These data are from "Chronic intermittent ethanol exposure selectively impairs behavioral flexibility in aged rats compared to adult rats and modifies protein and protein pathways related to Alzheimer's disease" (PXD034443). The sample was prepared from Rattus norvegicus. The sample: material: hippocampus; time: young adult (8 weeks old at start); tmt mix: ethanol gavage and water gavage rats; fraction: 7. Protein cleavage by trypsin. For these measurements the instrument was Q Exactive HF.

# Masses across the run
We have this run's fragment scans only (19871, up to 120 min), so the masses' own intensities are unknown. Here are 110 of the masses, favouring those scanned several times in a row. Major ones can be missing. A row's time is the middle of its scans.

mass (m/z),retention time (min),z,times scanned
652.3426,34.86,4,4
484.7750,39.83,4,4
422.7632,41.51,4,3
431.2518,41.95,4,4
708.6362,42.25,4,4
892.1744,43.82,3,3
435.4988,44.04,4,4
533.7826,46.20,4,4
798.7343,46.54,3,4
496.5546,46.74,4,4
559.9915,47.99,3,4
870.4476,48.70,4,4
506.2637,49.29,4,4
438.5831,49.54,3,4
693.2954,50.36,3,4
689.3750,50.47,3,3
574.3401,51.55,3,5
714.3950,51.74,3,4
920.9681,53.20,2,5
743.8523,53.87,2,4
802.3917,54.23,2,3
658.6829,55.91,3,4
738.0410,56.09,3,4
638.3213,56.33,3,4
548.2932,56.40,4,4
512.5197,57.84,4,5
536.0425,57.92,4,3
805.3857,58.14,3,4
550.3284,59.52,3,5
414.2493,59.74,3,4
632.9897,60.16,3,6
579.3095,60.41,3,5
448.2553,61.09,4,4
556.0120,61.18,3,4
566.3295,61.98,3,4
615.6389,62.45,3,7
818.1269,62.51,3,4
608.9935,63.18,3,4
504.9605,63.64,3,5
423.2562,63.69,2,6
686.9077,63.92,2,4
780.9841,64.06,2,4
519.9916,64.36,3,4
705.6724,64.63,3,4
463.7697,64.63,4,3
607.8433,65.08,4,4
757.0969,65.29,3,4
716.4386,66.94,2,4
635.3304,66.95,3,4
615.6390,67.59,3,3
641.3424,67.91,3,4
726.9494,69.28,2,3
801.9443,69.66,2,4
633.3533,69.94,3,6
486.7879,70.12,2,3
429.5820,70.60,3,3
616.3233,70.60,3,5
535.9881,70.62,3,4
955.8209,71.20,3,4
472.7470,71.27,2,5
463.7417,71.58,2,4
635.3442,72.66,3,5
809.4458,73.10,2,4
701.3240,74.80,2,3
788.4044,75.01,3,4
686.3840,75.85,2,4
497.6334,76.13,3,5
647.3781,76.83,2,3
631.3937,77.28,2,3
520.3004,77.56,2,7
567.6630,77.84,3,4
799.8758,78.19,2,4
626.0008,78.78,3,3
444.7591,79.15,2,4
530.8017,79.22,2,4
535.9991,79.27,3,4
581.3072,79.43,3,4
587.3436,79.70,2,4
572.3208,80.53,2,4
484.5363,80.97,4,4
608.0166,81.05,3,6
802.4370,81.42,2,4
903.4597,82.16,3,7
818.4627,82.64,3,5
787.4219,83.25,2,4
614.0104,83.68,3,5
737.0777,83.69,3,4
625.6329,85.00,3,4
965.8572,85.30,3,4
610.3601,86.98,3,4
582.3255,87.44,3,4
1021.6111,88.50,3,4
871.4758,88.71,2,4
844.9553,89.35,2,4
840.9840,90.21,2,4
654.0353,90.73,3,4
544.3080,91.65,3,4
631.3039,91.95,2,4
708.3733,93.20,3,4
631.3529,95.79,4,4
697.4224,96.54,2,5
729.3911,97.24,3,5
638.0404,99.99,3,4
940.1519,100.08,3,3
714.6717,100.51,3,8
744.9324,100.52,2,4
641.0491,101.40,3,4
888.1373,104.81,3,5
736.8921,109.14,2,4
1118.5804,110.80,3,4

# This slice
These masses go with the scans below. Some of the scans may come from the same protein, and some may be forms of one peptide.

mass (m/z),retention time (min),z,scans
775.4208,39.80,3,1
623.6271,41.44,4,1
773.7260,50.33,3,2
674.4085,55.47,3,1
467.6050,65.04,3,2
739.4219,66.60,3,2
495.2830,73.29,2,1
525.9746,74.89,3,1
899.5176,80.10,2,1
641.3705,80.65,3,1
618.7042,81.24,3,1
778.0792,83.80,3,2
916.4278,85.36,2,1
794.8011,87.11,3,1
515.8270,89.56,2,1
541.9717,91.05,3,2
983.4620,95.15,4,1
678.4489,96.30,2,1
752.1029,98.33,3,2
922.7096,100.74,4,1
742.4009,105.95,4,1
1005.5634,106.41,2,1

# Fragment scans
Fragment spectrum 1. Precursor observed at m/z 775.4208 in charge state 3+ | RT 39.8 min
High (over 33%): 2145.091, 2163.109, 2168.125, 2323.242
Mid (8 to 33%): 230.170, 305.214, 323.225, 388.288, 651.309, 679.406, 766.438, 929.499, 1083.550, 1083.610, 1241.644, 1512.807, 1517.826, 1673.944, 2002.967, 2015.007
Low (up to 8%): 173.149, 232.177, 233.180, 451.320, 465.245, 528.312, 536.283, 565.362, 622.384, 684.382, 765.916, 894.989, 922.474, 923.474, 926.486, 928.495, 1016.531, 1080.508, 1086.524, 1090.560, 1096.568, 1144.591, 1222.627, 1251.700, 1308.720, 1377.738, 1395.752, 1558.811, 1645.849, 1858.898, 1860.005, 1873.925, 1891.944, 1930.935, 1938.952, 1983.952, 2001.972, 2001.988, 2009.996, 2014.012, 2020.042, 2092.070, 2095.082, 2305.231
Ranked matches: {"[TMTpro]-C[Carbamidomethyl]ADK[TMTpro]PAGSYSGGNK[TMTpro]": 0.99}
Protein: ATP-binding cassette sub-family A member 2 (Abca2, Q9ESR9)
Peak annotations: 451.32 (y1 +K[TMTpro]); 565.36 (y2 +N); 622.38 (y3 +G); 679.41 (y4 +G); 766.44 (y5 +S); 929.50 (y6 +Y); 1016.53 (y7 +S); 1144.59 (y9 +AG); 1241.64 (y10 +P); 1673.94 (y11 +K[TMTpro]); 894.99 (y12(2+) +D); 1860.01 (y13 +A); 465.25 (b1 +[TMTpro]-C[Carbamidomethyl]); 536.28 (b2 +A); 651.31 (b3 +D); 1083.61 (b4 +K[TMTpro]); 1251.70 (b6 +PA); 1308.72 (b7 +G); 1395.75 (b8 +S); 1558.81 (b9 +Y); 1645.85 (b10 +S); 1873.93 (b13 +GGN); 1377.74 (b8-H2O); 305.21 (cleaved tag)

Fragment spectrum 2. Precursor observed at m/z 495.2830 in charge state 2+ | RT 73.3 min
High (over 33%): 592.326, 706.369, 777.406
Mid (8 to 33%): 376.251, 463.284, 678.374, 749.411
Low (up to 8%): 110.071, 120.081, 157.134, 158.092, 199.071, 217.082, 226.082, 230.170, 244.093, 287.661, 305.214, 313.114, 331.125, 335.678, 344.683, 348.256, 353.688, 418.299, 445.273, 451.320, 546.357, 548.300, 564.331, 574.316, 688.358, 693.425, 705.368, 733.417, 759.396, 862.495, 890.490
Ranked matches: unidentified

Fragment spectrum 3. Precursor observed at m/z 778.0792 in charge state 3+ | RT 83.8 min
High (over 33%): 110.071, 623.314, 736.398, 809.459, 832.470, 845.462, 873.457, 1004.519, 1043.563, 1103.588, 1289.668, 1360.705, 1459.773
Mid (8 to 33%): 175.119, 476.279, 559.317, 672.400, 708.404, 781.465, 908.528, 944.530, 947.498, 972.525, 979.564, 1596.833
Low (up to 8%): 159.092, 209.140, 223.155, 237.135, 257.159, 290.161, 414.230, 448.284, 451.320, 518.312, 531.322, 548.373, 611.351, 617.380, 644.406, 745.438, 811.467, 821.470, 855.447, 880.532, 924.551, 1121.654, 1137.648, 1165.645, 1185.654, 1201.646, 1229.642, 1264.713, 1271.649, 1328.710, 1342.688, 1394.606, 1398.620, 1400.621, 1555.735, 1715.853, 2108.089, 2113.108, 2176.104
Ranked matches: {"[TMTpro]-GNM[Oxidation]LHVAWVGDSQVMLVR": 0.99}
Protein: Protein phosphatase 1E (Ppm1e, Q80Z30)
Peak annotations: 175.12 (y1 +R); 518.31 (y4 +MLV); 617.38 (y5 +V); 745.44 (y6 +Q); 832.47 (y7 +S); 947.50 (y8 +D); 1004.52 (y9 +G); 1103.59 (y10 +V); 1289.67 (y11 +W); 1360.71 (y12 +A); 1459.77 (y13 +V); 1596.83 (y14 +H); 476.28 (b2 +[TMTpro]-GN); 623.31 (b3 +M[Oxidation]); 736.40 (b4 +L); 873.46 (b5 +H); 972.53 (b6 +V); 1043.56 (b7 +A); 1229.64 (b8 +W); 1328.71 (b9 +V); 1715.85 (b13); 257.16 (y2-NH3); 1271.65 (y11-H2O); 1342.69 (y12-H2O); 559.32 (b3-CH4SO); 672.40 (b4-CH4SO); 809.46 (b5-CH4SO); 908.53 (b6-CH4SO); 979.56 (b7-CH4SO); 1165.65 (b8-CH4SO); 1264.71 (b9-CH4SO); 448.28 (a2); 708.40 (a4); 845.46 (a5); 944.53 (a6); 1201.65 (a8); 209.14 (int. HV-CO); 237.14 (int. HV); 110.07 (Imm-H); 159.09 (Imm-W)

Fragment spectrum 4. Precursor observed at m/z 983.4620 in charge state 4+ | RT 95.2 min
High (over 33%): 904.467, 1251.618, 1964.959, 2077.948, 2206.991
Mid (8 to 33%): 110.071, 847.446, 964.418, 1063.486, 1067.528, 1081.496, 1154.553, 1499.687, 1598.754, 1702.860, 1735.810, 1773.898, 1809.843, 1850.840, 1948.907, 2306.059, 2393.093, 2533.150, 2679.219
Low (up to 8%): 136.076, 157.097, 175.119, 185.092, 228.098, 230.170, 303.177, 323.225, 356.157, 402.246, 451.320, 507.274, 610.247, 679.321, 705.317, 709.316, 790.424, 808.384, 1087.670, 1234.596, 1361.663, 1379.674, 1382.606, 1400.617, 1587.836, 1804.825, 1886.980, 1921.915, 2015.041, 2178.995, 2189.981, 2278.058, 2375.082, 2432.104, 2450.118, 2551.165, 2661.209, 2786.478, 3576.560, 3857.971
Ranked matches: {"[TMTpro]-SDGDTDSVSTMVVHDVEEVSGTQPSYGGGTMVVQR": 0.99}
Protein: Misshapen-like kinase 1 (Mink1, F1LP90)
Peak annotations: 175.12 (y1 +R); 303.18 (y2 +Q); 402.25 (y3 +V); 790.42 (y7); 847.45 (y8 +G); 904.47 (y9 +G); 1067.53 (y10 +Y); 1154.55 (y11 +S); 1251.62 (y12 +P); 1379.67 (y13 +Q); 507.27 (b2 +[TMTpro]-SD); 679.32 (b4 +GD); 1081.50 (b8); 1400.62 (b11 +STM); 1499.69 (b12 +V); 1598.75 (b13 +V); 1735.81 (b14 +H); 1850.84 (b15 +D); 1234.60 (y12-NH3); 1361.66 (y13-H2O); 2179.00 (y21-NH3); 964.42 (b7-H2O); 1063.49 (b8-H2O); 1382.61 (b11-H2O); 2189.98 (b18-H2O); 157.10 (int. PS-CO); 185.09 (int. PS); 110.07 (Imm-H); 136.08 (Imm-Y)

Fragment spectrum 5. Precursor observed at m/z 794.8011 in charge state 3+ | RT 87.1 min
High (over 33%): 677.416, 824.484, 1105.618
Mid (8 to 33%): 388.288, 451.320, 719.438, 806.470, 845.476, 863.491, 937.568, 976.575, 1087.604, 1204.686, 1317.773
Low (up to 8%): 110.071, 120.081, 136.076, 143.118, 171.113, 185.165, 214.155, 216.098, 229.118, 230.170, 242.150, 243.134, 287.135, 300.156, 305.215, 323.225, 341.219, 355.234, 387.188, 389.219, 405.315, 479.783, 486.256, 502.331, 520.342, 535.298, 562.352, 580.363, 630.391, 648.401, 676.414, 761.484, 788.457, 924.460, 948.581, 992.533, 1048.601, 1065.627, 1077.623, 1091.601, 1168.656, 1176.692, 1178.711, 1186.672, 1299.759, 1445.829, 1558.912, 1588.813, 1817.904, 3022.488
Ranked matches: {"K[TMTpro]SQASGIEVIQLFPEK[TMTpro]": 0.98}
Protein: Apoptosis-inducing factor 1, mitochondrial (Aifm1, Q9JM53)
Peak annotations: 451.32 (y1 +K[TMTpro]); 580.36 (y2 +E); 677.42 (y3 +P); 824.48 (y4 +F); 937.57 (y5 +L); 1065.63 (y6 +Q); 1178.71 (y7 +I); 520.34 (b2 +K[TMTpro]S); 648.40 (b3 +Q); 719.44 (b4 +A); 806.47 (b5 +S); 863.49 (b6 +G); 976.58 (b7 +I); 1105.62 (b8 +E); 1204.69 (b9 +V); 1317.77 (b10 +I); 1445.83 (b11 +Q); 1558.91 (b12 +L); 562.35 (y2-H2O); 1048.60 (y6-NH3); 502.33 (b2-H2O); 630.39 (b3-H2O); 788.46 (b5-H2O); 845.48 (b6-H2O); 479.78 (b7-H2O(2+)); 1087.60 (b8-H2O); 1186.67 (b9-H2O); 1299.76 (b10-H2O); 405.32 (a1); 948.58 (a7); 1077.62 (a8); 1176.69 (a9); 143.12 (int. GI-CO); 171.11 (int. GI); 214.16 (int. IQ-CO); 216.10 (int. SQ); 229.12 (int. EV); 242.15 (int. IQ); 243.13 (int. IE); 287.14 (int. SQA); 300.16 (int. GIE); 341.22 (int. VIQ); 355.23 (int. IQL); 387.19 (int. SGIE); 389.22 (int. QLF); 120.08 (Imm-F); 305.22 (cleaved tag)

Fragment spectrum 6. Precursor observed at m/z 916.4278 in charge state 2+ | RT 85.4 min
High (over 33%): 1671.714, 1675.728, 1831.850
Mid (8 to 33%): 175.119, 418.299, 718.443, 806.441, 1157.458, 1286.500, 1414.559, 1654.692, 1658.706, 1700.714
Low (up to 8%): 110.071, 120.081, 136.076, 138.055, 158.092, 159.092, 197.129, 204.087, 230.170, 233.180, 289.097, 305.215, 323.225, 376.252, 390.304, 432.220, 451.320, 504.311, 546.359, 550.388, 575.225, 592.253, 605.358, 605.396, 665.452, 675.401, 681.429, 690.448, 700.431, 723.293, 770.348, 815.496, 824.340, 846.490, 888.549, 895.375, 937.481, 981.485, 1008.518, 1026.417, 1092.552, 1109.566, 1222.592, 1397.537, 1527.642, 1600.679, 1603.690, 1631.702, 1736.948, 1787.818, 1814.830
Ranked matches: {"[TMTpro]-LQEMMATMC[Carbamidomethyl]QER": 0.99}
Protein: tRNA N6-adenosine threonylcarbamoyltransferase (Osgep, Q9WVS2)
Peak annotations: 175.12 (y1 +R); 432.22 (y3 +QE); 592.25 (y4 +C[Carbamidomethyl]); 723.29 (y5 +M); 824.34 (y6 +T); 895.38 (y7 +A); 1026.42 (y8 +M); 1157.46 (y9 +M); 1286.50 (y10 +E); 1414.56 (y11 +Q); 418.30 (b1 +[TMTpro]-L); 546.36 (b2 +Q); 675.40 (b3 +E); 806.44 (b4 +M); 937.48 (b5 +M); 1008.52 (b6 +A); 1109.57 (b7 +T); 158.09 (y1-NH3); 575.23 (y4-NH3); 1397.54 (y11-NH3); 1222.59 (b8-H2O); 390.30 (a1); 1831.85 (precursor); 305.22 (cleaved tag)

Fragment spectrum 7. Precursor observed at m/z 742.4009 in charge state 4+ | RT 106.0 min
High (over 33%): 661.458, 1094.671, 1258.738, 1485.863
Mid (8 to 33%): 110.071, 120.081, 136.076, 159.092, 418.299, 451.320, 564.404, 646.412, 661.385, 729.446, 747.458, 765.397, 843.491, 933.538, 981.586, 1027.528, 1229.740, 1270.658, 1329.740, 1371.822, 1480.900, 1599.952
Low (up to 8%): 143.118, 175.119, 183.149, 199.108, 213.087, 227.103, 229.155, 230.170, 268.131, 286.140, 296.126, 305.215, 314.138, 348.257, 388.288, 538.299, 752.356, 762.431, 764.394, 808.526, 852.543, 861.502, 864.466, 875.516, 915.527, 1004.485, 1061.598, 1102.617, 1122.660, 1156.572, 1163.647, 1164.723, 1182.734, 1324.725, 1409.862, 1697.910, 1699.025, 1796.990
Ranked matches: {"[TMTpro]-LEVTWQTPSTWPDPESFPLK[TMTpro]": 0.90}
Protein: Ciliary neurotrophic factor receptor subunit alpha (Cntfr, Q08406)
Peak annotations: 451.32 (y1 +K[TMTpro]); 564.40 (y2 +L); 661.46 (y3 +P); 808.53 (y4 +F); 418.30 (b1 +[TMTpro]-L); 646.41 (b3 +EV); 747.46 (b4 +T); 933.54 (b5 +W); 1061.60 (b6 +Q); 729.45 (b4-H2O); 915.53 (b5-H2O); 268.13 (int. TPS-H2O); 286.14 (int. TPS); 120.08 (Imm-F); 159.09 (Imm-W); 305.22 (cleaved tag)

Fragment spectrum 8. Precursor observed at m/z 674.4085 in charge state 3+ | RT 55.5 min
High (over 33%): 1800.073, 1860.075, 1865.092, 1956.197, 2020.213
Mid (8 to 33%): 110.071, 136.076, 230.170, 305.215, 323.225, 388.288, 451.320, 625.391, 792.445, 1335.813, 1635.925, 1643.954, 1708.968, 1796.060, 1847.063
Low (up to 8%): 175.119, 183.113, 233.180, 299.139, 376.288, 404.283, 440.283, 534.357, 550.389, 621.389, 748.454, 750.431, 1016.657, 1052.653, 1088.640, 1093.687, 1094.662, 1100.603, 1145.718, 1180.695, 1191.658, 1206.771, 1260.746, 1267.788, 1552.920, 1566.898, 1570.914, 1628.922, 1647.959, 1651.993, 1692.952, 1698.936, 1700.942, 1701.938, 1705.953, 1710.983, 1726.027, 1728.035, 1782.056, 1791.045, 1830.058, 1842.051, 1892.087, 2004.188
Ranked matches: {"[TMTpro]-VK[TMTpro]QELESM[Oxidation]K[TMTpro] picked at isotope +1": 0.45, "another sequence or form": 0.55}
Protein: ELKS/Rab6-interacting/CAST family member 1 (Erc1, Q811U3), if the peptide is right
Peak annotations: 451.32 (y1 +K[TMTpro]); 404.28 (b1 +[TMTpro]-V); 1093.69 (b4 +K[TMTpro]QE); 1206.77 (b5 +L); 1335.81 (b6 +E); 534.36 (y2-CH4SO); 621.39 (y3-CH4SO); 750.43 (y4-CH4SO); 1552.92 (y8-CH4SO); 376.29 (a1); 305.22 (cleaved tag)

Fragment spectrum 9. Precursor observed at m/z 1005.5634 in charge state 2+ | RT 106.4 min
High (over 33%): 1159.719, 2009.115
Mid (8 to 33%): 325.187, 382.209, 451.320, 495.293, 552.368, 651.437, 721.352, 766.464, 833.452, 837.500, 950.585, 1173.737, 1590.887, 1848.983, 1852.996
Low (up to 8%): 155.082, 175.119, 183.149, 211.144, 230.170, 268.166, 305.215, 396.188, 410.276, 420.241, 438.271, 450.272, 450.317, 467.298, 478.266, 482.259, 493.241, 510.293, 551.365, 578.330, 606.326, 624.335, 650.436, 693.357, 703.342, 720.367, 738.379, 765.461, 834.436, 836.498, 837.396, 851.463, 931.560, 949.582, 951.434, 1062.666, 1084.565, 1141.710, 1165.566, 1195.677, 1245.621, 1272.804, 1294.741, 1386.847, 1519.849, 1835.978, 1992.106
Ranked matches: {"[TMTpro]-DAGSSDNITVIVVFLR": 0.90}
Protein: Protein phosphatase 1E (Ppm1e, Q80Z30)
Peak annotations: 175.12 (y1 +R); 1173.74 (y10); 1519.85 (y14); 1590.89 (y15 +A); 420.24 (b1 +[TMTpro]-D); 837.40 (b6); 951.43 (b7 +N); 1165.57 (b9 +IT); 305.22 (cleaved tag)

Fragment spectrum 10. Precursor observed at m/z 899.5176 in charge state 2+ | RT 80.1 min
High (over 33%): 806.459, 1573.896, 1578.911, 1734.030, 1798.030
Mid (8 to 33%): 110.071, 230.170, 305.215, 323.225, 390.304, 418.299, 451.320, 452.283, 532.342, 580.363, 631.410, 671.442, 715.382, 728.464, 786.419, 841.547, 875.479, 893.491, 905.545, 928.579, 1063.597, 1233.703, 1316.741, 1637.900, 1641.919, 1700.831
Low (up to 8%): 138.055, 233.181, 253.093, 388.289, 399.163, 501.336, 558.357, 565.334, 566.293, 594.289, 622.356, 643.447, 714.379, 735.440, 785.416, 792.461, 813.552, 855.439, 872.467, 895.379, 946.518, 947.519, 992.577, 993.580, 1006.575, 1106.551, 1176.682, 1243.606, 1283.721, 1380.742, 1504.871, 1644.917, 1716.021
Ranked matches: {"[TMTpro]-IM[Oxidation]GLGLSPEEK[TMTpro]": 0.99}
Protein: Apoptosis-inducing factor 1, mitochondrial (Aifm1, Q9JM53)
Peak annotations: 451.32 (y1 +K[TMTpro]); 580.36 (y2 +E); 806.46 (y4 +PE); 893.49 (y5 +S); 1006.58 (y6 +L); 1063.60 (y7 +G); 1176.68 (y8 +L); 1233.70 (y9 +G); 1380.74 (y10 +M[Oxidation]); 418.30 (b1 +[TMTpro]-I); 565.33 (b2 +M[Oxidation]); 622.36 (b3 +G); 735.44 (b4 +L); 792.46 (b5 +G); 905.55 (b6 +L); 992.58 (b7 +S); 875.48 (y5-H2O); 1316.74 (y10-CH4SO); 501.34 (b2-CH4SO); 558.36 (b3-CH4SO); 671.44 (b4-CH4SO); 728.46 (b5-CH4SO); 841.55 (b6-CH4SO); 928.58 (b7-CH4SO); 1283.72 (b10-CH4SO); 390.30 (a1); 1798.03 (precursor); 305.22 (cleaved tag)

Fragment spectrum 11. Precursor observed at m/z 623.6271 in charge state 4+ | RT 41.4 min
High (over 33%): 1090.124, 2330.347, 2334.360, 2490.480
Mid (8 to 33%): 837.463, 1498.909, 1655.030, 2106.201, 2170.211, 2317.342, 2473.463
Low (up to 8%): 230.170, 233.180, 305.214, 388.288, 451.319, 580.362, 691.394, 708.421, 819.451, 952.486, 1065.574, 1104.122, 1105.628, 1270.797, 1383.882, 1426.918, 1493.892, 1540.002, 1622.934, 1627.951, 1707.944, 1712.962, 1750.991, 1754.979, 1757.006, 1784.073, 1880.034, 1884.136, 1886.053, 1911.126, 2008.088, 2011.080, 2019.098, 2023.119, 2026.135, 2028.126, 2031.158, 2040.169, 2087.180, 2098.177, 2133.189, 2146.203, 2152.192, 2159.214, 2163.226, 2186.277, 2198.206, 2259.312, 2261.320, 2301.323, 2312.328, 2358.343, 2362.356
Ranked matches: {"[TMTpro]-K[TMTpro]K[TMTpro]QELDEQEK[TMTpro]": 0.90}
Protein: Structural maintenance of chromosomes flexible hinge domain containing 1 (Smchd1, A0A8I6GAU4)
Peak annotations: 451.32 (y1 +K[TMTpro]); 580.36 (y2 +E); 708.42 (y3 +Q); 837.46 (y4 +E); 952.49 (y5 +D); 1065.57 (y6 +L); 1754.98 (y9 +K[TMTpro]QE); 1426.92 (b4); 1540.00 (b5 +L); 1655.03 (b6 +D); 1784.07 (b7 +E); 691.39 (y3-NH3); 819.45 (y4-H2O); 305.21 (cleaved tag)

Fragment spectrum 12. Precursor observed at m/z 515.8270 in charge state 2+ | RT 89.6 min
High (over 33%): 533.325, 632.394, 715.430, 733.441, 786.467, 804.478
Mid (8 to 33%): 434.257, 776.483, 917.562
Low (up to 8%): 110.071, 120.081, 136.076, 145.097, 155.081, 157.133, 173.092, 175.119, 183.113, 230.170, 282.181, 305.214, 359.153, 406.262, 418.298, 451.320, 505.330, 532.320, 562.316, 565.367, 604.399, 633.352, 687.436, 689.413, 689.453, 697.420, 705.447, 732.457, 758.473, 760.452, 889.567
Ranked matches: no reliable match

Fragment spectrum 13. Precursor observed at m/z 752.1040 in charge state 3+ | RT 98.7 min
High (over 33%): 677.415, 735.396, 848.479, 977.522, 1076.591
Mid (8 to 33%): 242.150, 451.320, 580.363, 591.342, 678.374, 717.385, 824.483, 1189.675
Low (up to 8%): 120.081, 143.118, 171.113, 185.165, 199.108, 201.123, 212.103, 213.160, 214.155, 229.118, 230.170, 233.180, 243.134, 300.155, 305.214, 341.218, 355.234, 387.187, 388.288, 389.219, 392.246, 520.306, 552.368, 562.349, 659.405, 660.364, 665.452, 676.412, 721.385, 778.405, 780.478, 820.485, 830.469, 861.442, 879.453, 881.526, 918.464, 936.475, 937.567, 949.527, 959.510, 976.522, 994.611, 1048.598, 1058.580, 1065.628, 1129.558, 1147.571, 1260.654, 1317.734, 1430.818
Relative to scan 5, this peptide measures about 128.09 Da lighter. The peaks in common include that scan's y1, y2, y3, y4, y5 and y6. Moved by the same mass: scan 5's b2 to 392.25 (b1 here), b3 to 520.31 (b2 here), b4 to 591.34 (b3 here), b5 to 678.37 (b4 here), b6 to 735.40 (b5 here).
Ranked matches: {"[TMTpro]-SQASGIEVIQLFPEK[TMTpro]": 0.99}
Protein: Apoptosis-inducing factor 1, mitochondrial (Aifm1, Q9JM53)
Peak annotations: 451.32 (y1 +K[TMTpro]); 580.36 (y2 +E); 677.42 (y3 +P); 824.48 (y4 +F); 937.57 (y5 +L); 1065.63 (y6 +Q); 392.25 (b1 +[TMTpro]-S); 520.31 (b2 +Q); 591.34 (b3 +A); 678.37 (b4 +S); 735.40 (b5 +G); 848.48 (b6 +I); 977.52 (b7 +E); 1076.59 (b8 +V); 1189.68 (b9 +I); 1317.73 (b10 +Q); 1430.82 (b11 +L); 562.35 (y2-H2O); 659.41 (y3-H2O); 1048.60 (y6-NH3); 660.36 (b4-H2O); 717.39 (b5-H2O); 830.47 (b6-H2O); 959.51 (b7-H2O); 1058.58 (b8-H2O); 820.49 (a6); 949.53 (a7); 143.12 (int. GI-CO); 171.11 (int. GI); 185.17 (int. VI-CO); 201.12 (int. EV-CO); 213.16 (int. VI); 214.16 (int. IQ-CO); 229.12 (int. EV); 242.15 (int. IQ); 243.13 (int. IE); 300.16 (int. GIE); 341.22 (int. VIQ); 355.23 (int. IQL); 387.19 (int. SGIE); 389.22 (int. QLF); 120.08 (Imm-F); 305.21 (cleaved tag)

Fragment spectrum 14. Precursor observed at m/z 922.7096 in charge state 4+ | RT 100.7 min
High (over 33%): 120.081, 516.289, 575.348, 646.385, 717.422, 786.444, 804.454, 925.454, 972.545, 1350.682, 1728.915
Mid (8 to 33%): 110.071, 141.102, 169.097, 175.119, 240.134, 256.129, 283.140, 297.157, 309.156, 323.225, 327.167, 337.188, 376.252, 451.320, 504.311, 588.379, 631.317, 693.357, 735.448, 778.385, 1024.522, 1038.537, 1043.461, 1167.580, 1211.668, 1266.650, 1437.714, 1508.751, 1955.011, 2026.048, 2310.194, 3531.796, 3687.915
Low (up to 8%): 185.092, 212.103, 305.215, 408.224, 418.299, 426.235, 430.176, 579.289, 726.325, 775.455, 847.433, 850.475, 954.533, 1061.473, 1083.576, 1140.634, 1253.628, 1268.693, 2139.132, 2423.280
Ranked matches: {"[TMTpro]-AQAAASPAPAAGP[Oxidation]GQMSFTFASPTQVFFDGANVR": 0.60, "[TMTpro]-AQAAASPAPAAGPGQM[Oxidation]SFTFASPTQVFFDGANVR": 0.40}
The doubt is over which residue is modified.
Protein: ATP synthase F(1) complex subunit delta, mitochondrial (Atp5f1d, P35434)
Peak annotations under the best match: 175.12 (y1 +R); 516.29 (y5); 631.32 (y6 +D); 778.39 (y7 +F); 925.45 (y8 +F); 1024.52 (y9 +V); 1253.63 (y11 +TQ); 1350.68 (y12 +P); 1437.71 (y13 +S); 1508.75 (y14 +A); 376.25 (b1 +[TMTpro]-A); 504.31 (b2 +Q); 575.35 (b3 +A); 646.39 (b4 +A); 717.42 (b5 +A); 804.45 (b6 +S); 972.55 (b8 +PA); 1140.63 (b10 +PA); 1211.67 (b11 +A); 1268.69 (b12 +G); 786.44 (b6-H2O); 954.53 (b8-H2O); 141.10 (int. PA-CO); 169.10 (int. PA); 185.09 (int. SP); 240.13 (int. APA); 256.13 (int. ASP); 297.16 (int. PAAG); 309.16 (int. PTQ-H2O); 327.17 (int. PTQ); 337.19 (int. PAPA); 408.22 (int. PAPAA); 426.24 (int. PTQV); 430.18 (int. P[Oxidation]GQM); 120.08 (Imm-F); 305.22 (cleaved tag)

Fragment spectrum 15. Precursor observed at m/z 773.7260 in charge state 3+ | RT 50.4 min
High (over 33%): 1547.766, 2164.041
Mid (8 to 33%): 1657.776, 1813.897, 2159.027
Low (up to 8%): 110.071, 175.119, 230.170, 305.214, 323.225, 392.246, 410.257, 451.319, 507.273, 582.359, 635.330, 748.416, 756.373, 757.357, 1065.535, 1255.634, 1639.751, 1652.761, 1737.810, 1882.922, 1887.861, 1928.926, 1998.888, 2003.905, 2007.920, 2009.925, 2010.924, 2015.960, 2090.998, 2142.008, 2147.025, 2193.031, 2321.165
Ranked matches: {"[TMTpro]-SN[Deamidated]GALSTEEREEEMK[TMTpro]": 0.90}
Protein: ELKS/Rab6-interacting/CAST family member 1 (Erc1, Q811U3)
Peak annotations: 451.32 (y1 +K[TMTpro]); 582.36 (y2 +M); 392.25 (b1 +[TMTpro]-S); 507.27 (b2 +N[Deamidated]); 635.33 (b4 +GA); 748.42 (b5 +L); 1065.54 (b8 +STE); 1737.81 (b13); 305.21 (cleaved tag)

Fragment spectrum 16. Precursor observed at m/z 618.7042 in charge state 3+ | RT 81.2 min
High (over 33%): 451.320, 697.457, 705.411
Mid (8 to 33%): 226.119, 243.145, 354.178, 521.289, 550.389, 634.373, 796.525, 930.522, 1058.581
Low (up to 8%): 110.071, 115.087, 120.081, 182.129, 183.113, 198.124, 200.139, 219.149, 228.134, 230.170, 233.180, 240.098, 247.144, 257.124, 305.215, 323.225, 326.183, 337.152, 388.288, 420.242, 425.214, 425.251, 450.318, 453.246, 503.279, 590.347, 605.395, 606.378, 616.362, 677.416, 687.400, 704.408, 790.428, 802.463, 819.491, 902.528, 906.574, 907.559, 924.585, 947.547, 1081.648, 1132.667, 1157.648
Ranked matches: {"[TMTpro]-DTIAPQQVFVK[TMTpro]": 0.99}
Protein: Protein associated with LIN7 2, MAGUK p55 family member (Pals2, B5DFE0)
Peak annotations: 451.32 (y1 +K[TMTpro]); 550.39 (y2 +V); 697.46 (y3 +F); 796.53 (y4 +V); 924.59 (y5 +Q); 420.24 (b1 +[TMTpro]-D); 521.29 (b2 +T); 634.37 (b3 +I); 705.41 (b4 +A); 802.46 (b5 +P); 930.52 (b6 +Q); 1058.58 (b7 +Q); 1157.65 (b8 +V); 907.56 (y5-NH3); 1132.67 (y7-NH3); 503.28 (b2-H2O); 616.36 (b3-H2O); 687.40 (b4-H2O); 606.38 (a3); 677.42 (a4); 902.53 (a6); 198.12 (int. PQ-CO); 200.14 (int. QV-CO); 219.15 (int. VF-CO); 226.12 (int. PQ); 228.13 (int. QV); 247.14 (int. VF); 257.12 (int. QQ); 354.18 (int. PQQ); 425.21 (int. APQQ); 453.25 (int. PQQV); 120.08 (Imm-F); 305.22 (cleaved tag)

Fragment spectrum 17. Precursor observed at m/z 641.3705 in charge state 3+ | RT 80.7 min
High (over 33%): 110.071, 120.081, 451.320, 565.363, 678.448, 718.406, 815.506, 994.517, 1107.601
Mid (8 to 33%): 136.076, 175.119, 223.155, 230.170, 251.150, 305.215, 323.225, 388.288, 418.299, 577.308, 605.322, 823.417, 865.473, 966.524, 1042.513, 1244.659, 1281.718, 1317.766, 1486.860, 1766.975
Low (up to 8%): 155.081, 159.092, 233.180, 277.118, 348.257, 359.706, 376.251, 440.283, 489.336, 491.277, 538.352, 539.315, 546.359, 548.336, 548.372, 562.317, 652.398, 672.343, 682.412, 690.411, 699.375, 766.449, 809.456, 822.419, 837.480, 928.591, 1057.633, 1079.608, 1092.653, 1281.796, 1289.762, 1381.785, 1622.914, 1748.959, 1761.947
Ranked matches: {"[TMTpro]-GENLFEIHINK[TMTpro]": 0.99}
Protein: Rpgrip1-like (Rpgrip1l, A0ABK0L5P7)
Peak annotations: 451.32 (y1 +K[TMTpro]); 565.36 (y2 +N); 678.45 (y3 +I); 815.51 (y4 +H); 928.59 (y5 +I); 1057.63 (y6 +E); 491.28 (b2 +[TMTpro]-GE); 605.32 (b3 +N); 718.41 (b4 +L); 865.47 (b5 +F); 994.52 (b6 +E); 1107.60 (b7 +I); 1244.66 (b8 +H); 548.34 (y2-NH3); 690.41 (a4); 837.48 (a5); 966.52 (a6); 1079.61 (a7); 223.16 (int. IH-CO); 251.15 (int. IH); 277.12 (int. FE); 110.07 (Imm-H); 120.08 (Imm-F); 305.22 (cleaved tag)

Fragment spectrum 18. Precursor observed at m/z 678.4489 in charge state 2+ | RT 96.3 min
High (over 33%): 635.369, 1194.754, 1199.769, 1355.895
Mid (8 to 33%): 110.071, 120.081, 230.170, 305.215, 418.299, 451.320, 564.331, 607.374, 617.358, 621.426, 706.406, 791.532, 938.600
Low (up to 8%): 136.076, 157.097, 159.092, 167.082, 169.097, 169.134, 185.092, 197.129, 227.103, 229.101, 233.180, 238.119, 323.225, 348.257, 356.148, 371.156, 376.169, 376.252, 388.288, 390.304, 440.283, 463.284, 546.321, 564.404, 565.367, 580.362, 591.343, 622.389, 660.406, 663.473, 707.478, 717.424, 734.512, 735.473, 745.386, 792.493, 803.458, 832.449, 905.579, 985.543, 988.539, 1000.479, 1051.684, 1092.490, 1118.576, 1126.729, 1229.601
Ranked matches: {"[TMTpro]-LFGLGLK[TMTpro]": 0.99}
Protein: RCG28487 (Gbp7, A6HW64)
Peak annotations: 451.32 (y1 +K[TMTpro]); 564.40 (y2 +L); 621.43 (y3 +G); 734.51 (y4 +L); 791.53 (y5 +G); 938.60 (y6 +F); 418.30 (b1 +[TMTpro]-L); 565.37 (b2 +F); 622.39 (b3 +G); 735.47 (b4 +L); 792.49 (b5 +G); 905.58 (b6 +L); 390.30 (a1); 707.48 (a4); 1355.90 (precursor); 120.08 (Imm-F); 305.22 (cleaved tag)

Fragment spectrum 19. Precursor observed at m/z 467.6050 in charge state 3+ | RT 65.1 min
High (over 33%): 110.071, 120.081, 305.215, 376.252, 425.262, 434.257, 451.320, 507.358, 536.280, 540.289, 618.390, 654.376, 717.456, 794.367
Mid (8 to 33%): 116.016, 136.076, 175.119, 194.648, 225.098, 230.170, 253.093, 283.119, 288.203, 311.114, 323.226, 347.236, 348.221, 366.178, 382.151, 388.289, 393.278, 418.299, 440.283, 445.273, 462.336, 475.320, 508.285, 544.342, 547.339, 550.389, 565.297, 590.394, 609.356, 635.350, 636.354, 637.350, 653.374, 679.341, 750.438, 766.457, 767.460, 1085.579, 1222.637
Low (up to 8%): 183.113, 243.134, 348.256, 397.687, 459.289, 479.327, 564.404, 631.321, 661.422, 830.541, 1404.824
Ranked matches: {"[TMTpro]-AC[Carbamidomethyl]VLIDHLR": 0.99}
Protein: Multiple C2 and transmembrane domain-containing protein 1 (Mctp1, D4ABL6)
Peak annotations: 175.12 (y1 +R); 288.20 (y2 +L); 425.26 (y3 +H); 540.29 (y4 +D); 653.37 (y5 +I); 766.46 (y6 +L); 376.25 (b1 +[TMTpro]-A); 536.28 (b2 +C[Carbamidomethyl]); 635.35 (b3 +V); 348.26 (a1); 508.29 (a2); 366.18 (int. IDH); 110.07 (Imm-H); 305.22 (cleaved tag)

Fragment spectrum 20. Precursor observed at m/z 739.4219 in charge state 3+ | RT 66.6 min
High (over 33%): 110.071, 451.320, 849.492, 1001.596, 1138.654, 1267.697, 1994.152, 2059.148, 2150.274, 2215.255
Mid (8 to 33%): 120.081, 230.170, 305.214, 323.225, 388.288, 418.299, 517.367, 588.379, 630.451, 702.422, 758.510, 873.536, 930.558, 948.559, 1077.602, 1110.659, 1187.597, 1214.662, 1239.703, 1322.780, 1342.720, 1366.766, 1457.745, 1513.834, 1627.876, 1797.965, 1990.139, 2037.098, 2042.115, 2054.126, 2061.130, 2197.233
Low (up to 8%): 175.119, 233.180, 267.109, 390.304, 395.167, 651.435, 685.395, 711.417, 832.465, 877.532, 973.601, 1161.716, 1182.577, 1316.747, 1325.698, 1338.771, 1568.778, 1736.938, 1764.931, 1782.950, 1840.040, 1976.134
Ranked matches: {"[TMTpro]-LVLQN[Deamidated]GAHEVFNHK[TMTpro] picked at isotope +1": 0.90}
Protein: Quinone oxidoreductase (Cryz, Q6AYT0)
Peak annotations: 451.32 (y1 +K[TMTpro]); 588.38 (y2 +H); 702.42 (y3 +N); 849.49 (y4 +F); 948.56 (y5 +V); 1077.60 (y6 +E); 1214.66 (y7 +H); 1342.72 (y9 +GA); 1457.75 (y10 +N[Deamidated]); 1797.97 (y13 +VLQ); 418.30 (b1 +[TMTpro]-L); 517.37 (b2 +V); 630.45 (b3 +L); 758.51 (b4 +Q); 873.54 (b5 +N[Deamidated]); 930.56 (b6 +G); 1001.60 (b7 +A); 1138.65 (b8 +H); 1267.70 (b9 +E); 1366.77 (b10 +V); 1513.83 (b11 +F); 1627.88 (b12 +N); 1764.93 (b13 +H); 685.40 (y3-NH3); 832.47 (y4-NH3); 1325.70 (y9-NH3); 1568.78 (y11-NH3); 390.30 (a1); 973.60 (a7); 1110.66 (a8); 1239.70 (a9); 1338.77 (a10); 1736.94 (a13); 2215.26 (precursor); 267.11 (int. HE); 395.17 (int. GAHE); 110.07 (Imm-H); 120.08 (Imm-F); 305.21 (cleaved tag)

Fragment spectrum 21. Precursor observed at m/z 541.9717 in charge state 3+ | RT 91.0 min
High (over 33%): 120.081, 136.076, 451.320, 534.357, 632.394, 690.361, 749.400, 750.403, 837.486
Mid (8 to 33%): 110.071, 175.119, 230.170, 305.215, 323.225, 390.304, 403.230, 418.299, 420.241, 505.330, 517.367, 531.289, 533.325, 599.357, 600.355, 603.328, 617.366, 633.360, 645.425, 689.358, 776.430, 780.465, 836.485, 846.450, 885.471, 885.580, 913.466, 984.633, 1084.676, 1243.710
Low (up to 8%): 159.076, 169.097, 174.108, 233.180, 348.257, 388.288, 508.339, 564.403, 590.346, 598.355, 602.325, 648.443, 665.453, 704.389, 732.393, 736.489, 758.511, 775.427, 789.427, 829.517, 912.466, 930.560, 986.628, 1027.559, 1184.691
Ranked matches: {"[TMTpro]-LVDFGVSAQLDR": 0.99}
Protein: Misshapen-like kinase 1 (Mink1, F1LP90)
Peak annotations: 175.12 (y1 +R); 403.23 (y3 +LD); 531.29 (y4 +Q); 602.33 (y5 +A); 689.36 (y6 +S); 418.30 (b1 +[TMTpro]-L); 517.37 (b2 +V); 632.39 (b3 +D); 836.49 (b5 +FG); 390.30 (a1); 120.08 (Imm-F); 305.22 (cleaved tag)

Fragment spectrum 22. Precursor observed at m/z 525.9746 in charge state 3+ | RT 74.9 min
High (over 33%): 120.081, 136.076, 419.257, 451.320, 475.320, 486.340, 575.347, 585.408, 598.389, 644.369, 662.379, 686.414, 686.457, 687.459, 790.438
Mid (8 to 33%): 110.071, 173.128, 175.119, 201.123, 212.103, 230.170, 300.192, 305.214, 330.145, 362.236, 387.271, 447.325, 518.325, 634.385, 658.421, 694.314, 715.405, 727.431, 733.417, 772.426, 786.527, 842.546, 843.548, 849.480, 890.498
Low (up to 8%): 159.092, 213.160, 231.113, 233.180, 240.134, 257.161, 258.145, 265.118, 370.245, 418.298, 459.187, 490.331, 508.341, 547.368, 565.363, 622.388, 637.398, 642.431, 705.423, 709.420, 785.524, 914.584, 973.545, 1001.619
Ranked matches: {"[TMTpro]-GIPNYEFK[TMTpro]": 0.99}
Protein: Ubiquitin recognition factor in ER-associated degradation protein 1 (Ufd1, Q9ES53)
Peak annotations: 451.32 (y1 +K[TMTpro]); 598.39 (y2 +F); 727.43 (y3 +E); 890.50 (y4 +Y); 362.24 (b1 +[TMTpro]-G); 475.32 (b2 +I); 686.41 (b4 +PN); 849.48 (b5 +Y); 709.42 (y3-H2O); 447.33 (a2); 658.42 (a4); 120.08 (Imm-F); 136.08 (Imm-Y); 305.21 (cleaved tag)
Probable co-eluting peptide: [TMTpro]-NVGSAGVTVVIVR (3+), giving 175.12 (y1); 387.27 (y3); 486.34 (y4); 518.33 (b2); 575.35 (b3); 585.41 (y5); 662.38 (b4); 686.46 (y6); 733.42 (b5); 785.52 (y7); 790.44 (b6); 842.55 (y8)

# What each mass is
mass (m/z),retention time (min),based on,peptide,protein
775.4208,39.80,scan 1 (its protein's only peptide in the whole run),[TMTpro]-C[Carbamidomethyl]ADK[TMTpro]PAGSYSGGNK[TMTpro],Abca2 (rests on one peptide)
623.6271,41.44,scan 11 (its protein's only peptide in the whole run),[TMTpro]-K[TMTpro]K[TMTpro]QELDEQEK[TMTpro],Smchd1 (rests on one peptide)
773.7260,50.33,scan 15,[TMTpro]-SN[Deamidated]GALSTEEREEEMK[TMTpro],Erc1
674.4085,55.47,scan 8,[TMTpro]-VK[TMTpro]QELESM[Oxidation]K[TMTpro] picked at isotope +1 (only a guess),"Erc1, if the peptide is right"
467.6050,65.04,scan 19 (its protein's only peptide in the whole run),[TMTpro]-AC[Carbamidomethyl]VLIDHLR,Mctp1 (rests on one peptide)
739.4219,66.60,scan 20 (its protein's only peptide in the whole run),[TMTpro]-LVLQN[Deamidated]GAHEVFNHK[TMTpro] picked at isotope +1,Cryz (rests on one peptide)
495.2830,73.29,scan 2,unassigned,-
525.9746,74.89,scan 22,[TMTpro]-GIPNYEFK[TMTpro],Ufd1
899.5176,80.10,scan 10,[TMTpro]-IM[Oxidation]GLGLSPEEK[TMTpro],Aifm1
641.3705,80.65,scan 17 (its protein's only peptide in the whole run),[TMTpro]-GENLFEIHINK[TMTpro],Rpgrip1l (rests on one peptide)
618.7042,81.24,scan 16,[TMTpro]-DTIAPQQVFVK[TMTpro],Pals2
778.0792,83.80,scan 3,[TMTpro]-GNM[Oxidation]LHVAWVGDSQVMLVR,Ppm1e
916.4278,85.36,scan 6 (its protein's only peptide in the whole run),[TMTpro]-LQEMMATMC[Carbamidomethyl]QER,Osgep (rests on one peptide)
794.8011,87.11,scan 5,K[TMTpro]SQASGIEVIQLFPEK[TMTpro],Aifm1
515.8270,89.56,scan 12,unassigned,-
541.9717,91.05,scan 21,[TMTpro]-LVDFGVSAQLDR,Mink1
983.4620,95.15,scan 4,[TMTpro]-SDGDTDSVSTMVVHDVEEVSGTQPSYGGGTMVVQR,Mink1
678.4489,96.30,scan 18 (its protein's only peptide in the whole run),[TMTpro]-LFGLGLK[TMTpro],Gbp7 (rests on one peptide)
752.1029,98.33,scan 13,[TMTpro]-SQASGIEVIQLFPEK[TMTpro],Aifm1
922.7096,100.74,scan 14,[TMTpro]-AQAAASPAPAAGP[Oxidation]GQMSFTFASPTQVFFDGANVR (site uncertain),Atp5f1d
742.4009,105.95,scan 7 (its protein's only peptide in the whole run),[TMTpro]-LEVTWQTPSTWPDPESFPLK[TMTpro],Cntfr (rests on one peptide)
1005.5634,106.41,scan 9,[TMTpro]-DAGSSDNITVIVVFLR,Ppm1e

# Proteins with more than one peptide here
- Scans 3 and 9: 2 peptides of Protein phosphatase 1E (Ppm1e, Q80Z30). These scans cover residues 336-353 and 471-486 of its 750 residues.
- Scans 4 and 21: 2 peptides of Misshapen-like kinase 1 (Mink1, F1LP90). These scans cover residues 169-180 and 860-894 of its 1336 residues.
- Scans 5, 10 and 13: 3 peptides of Apoptosis-inducing factor 1, mitochondrial (Aifm1, Q9JM53). These scans cover residues 98-108 and 321-336 of its 612 residues.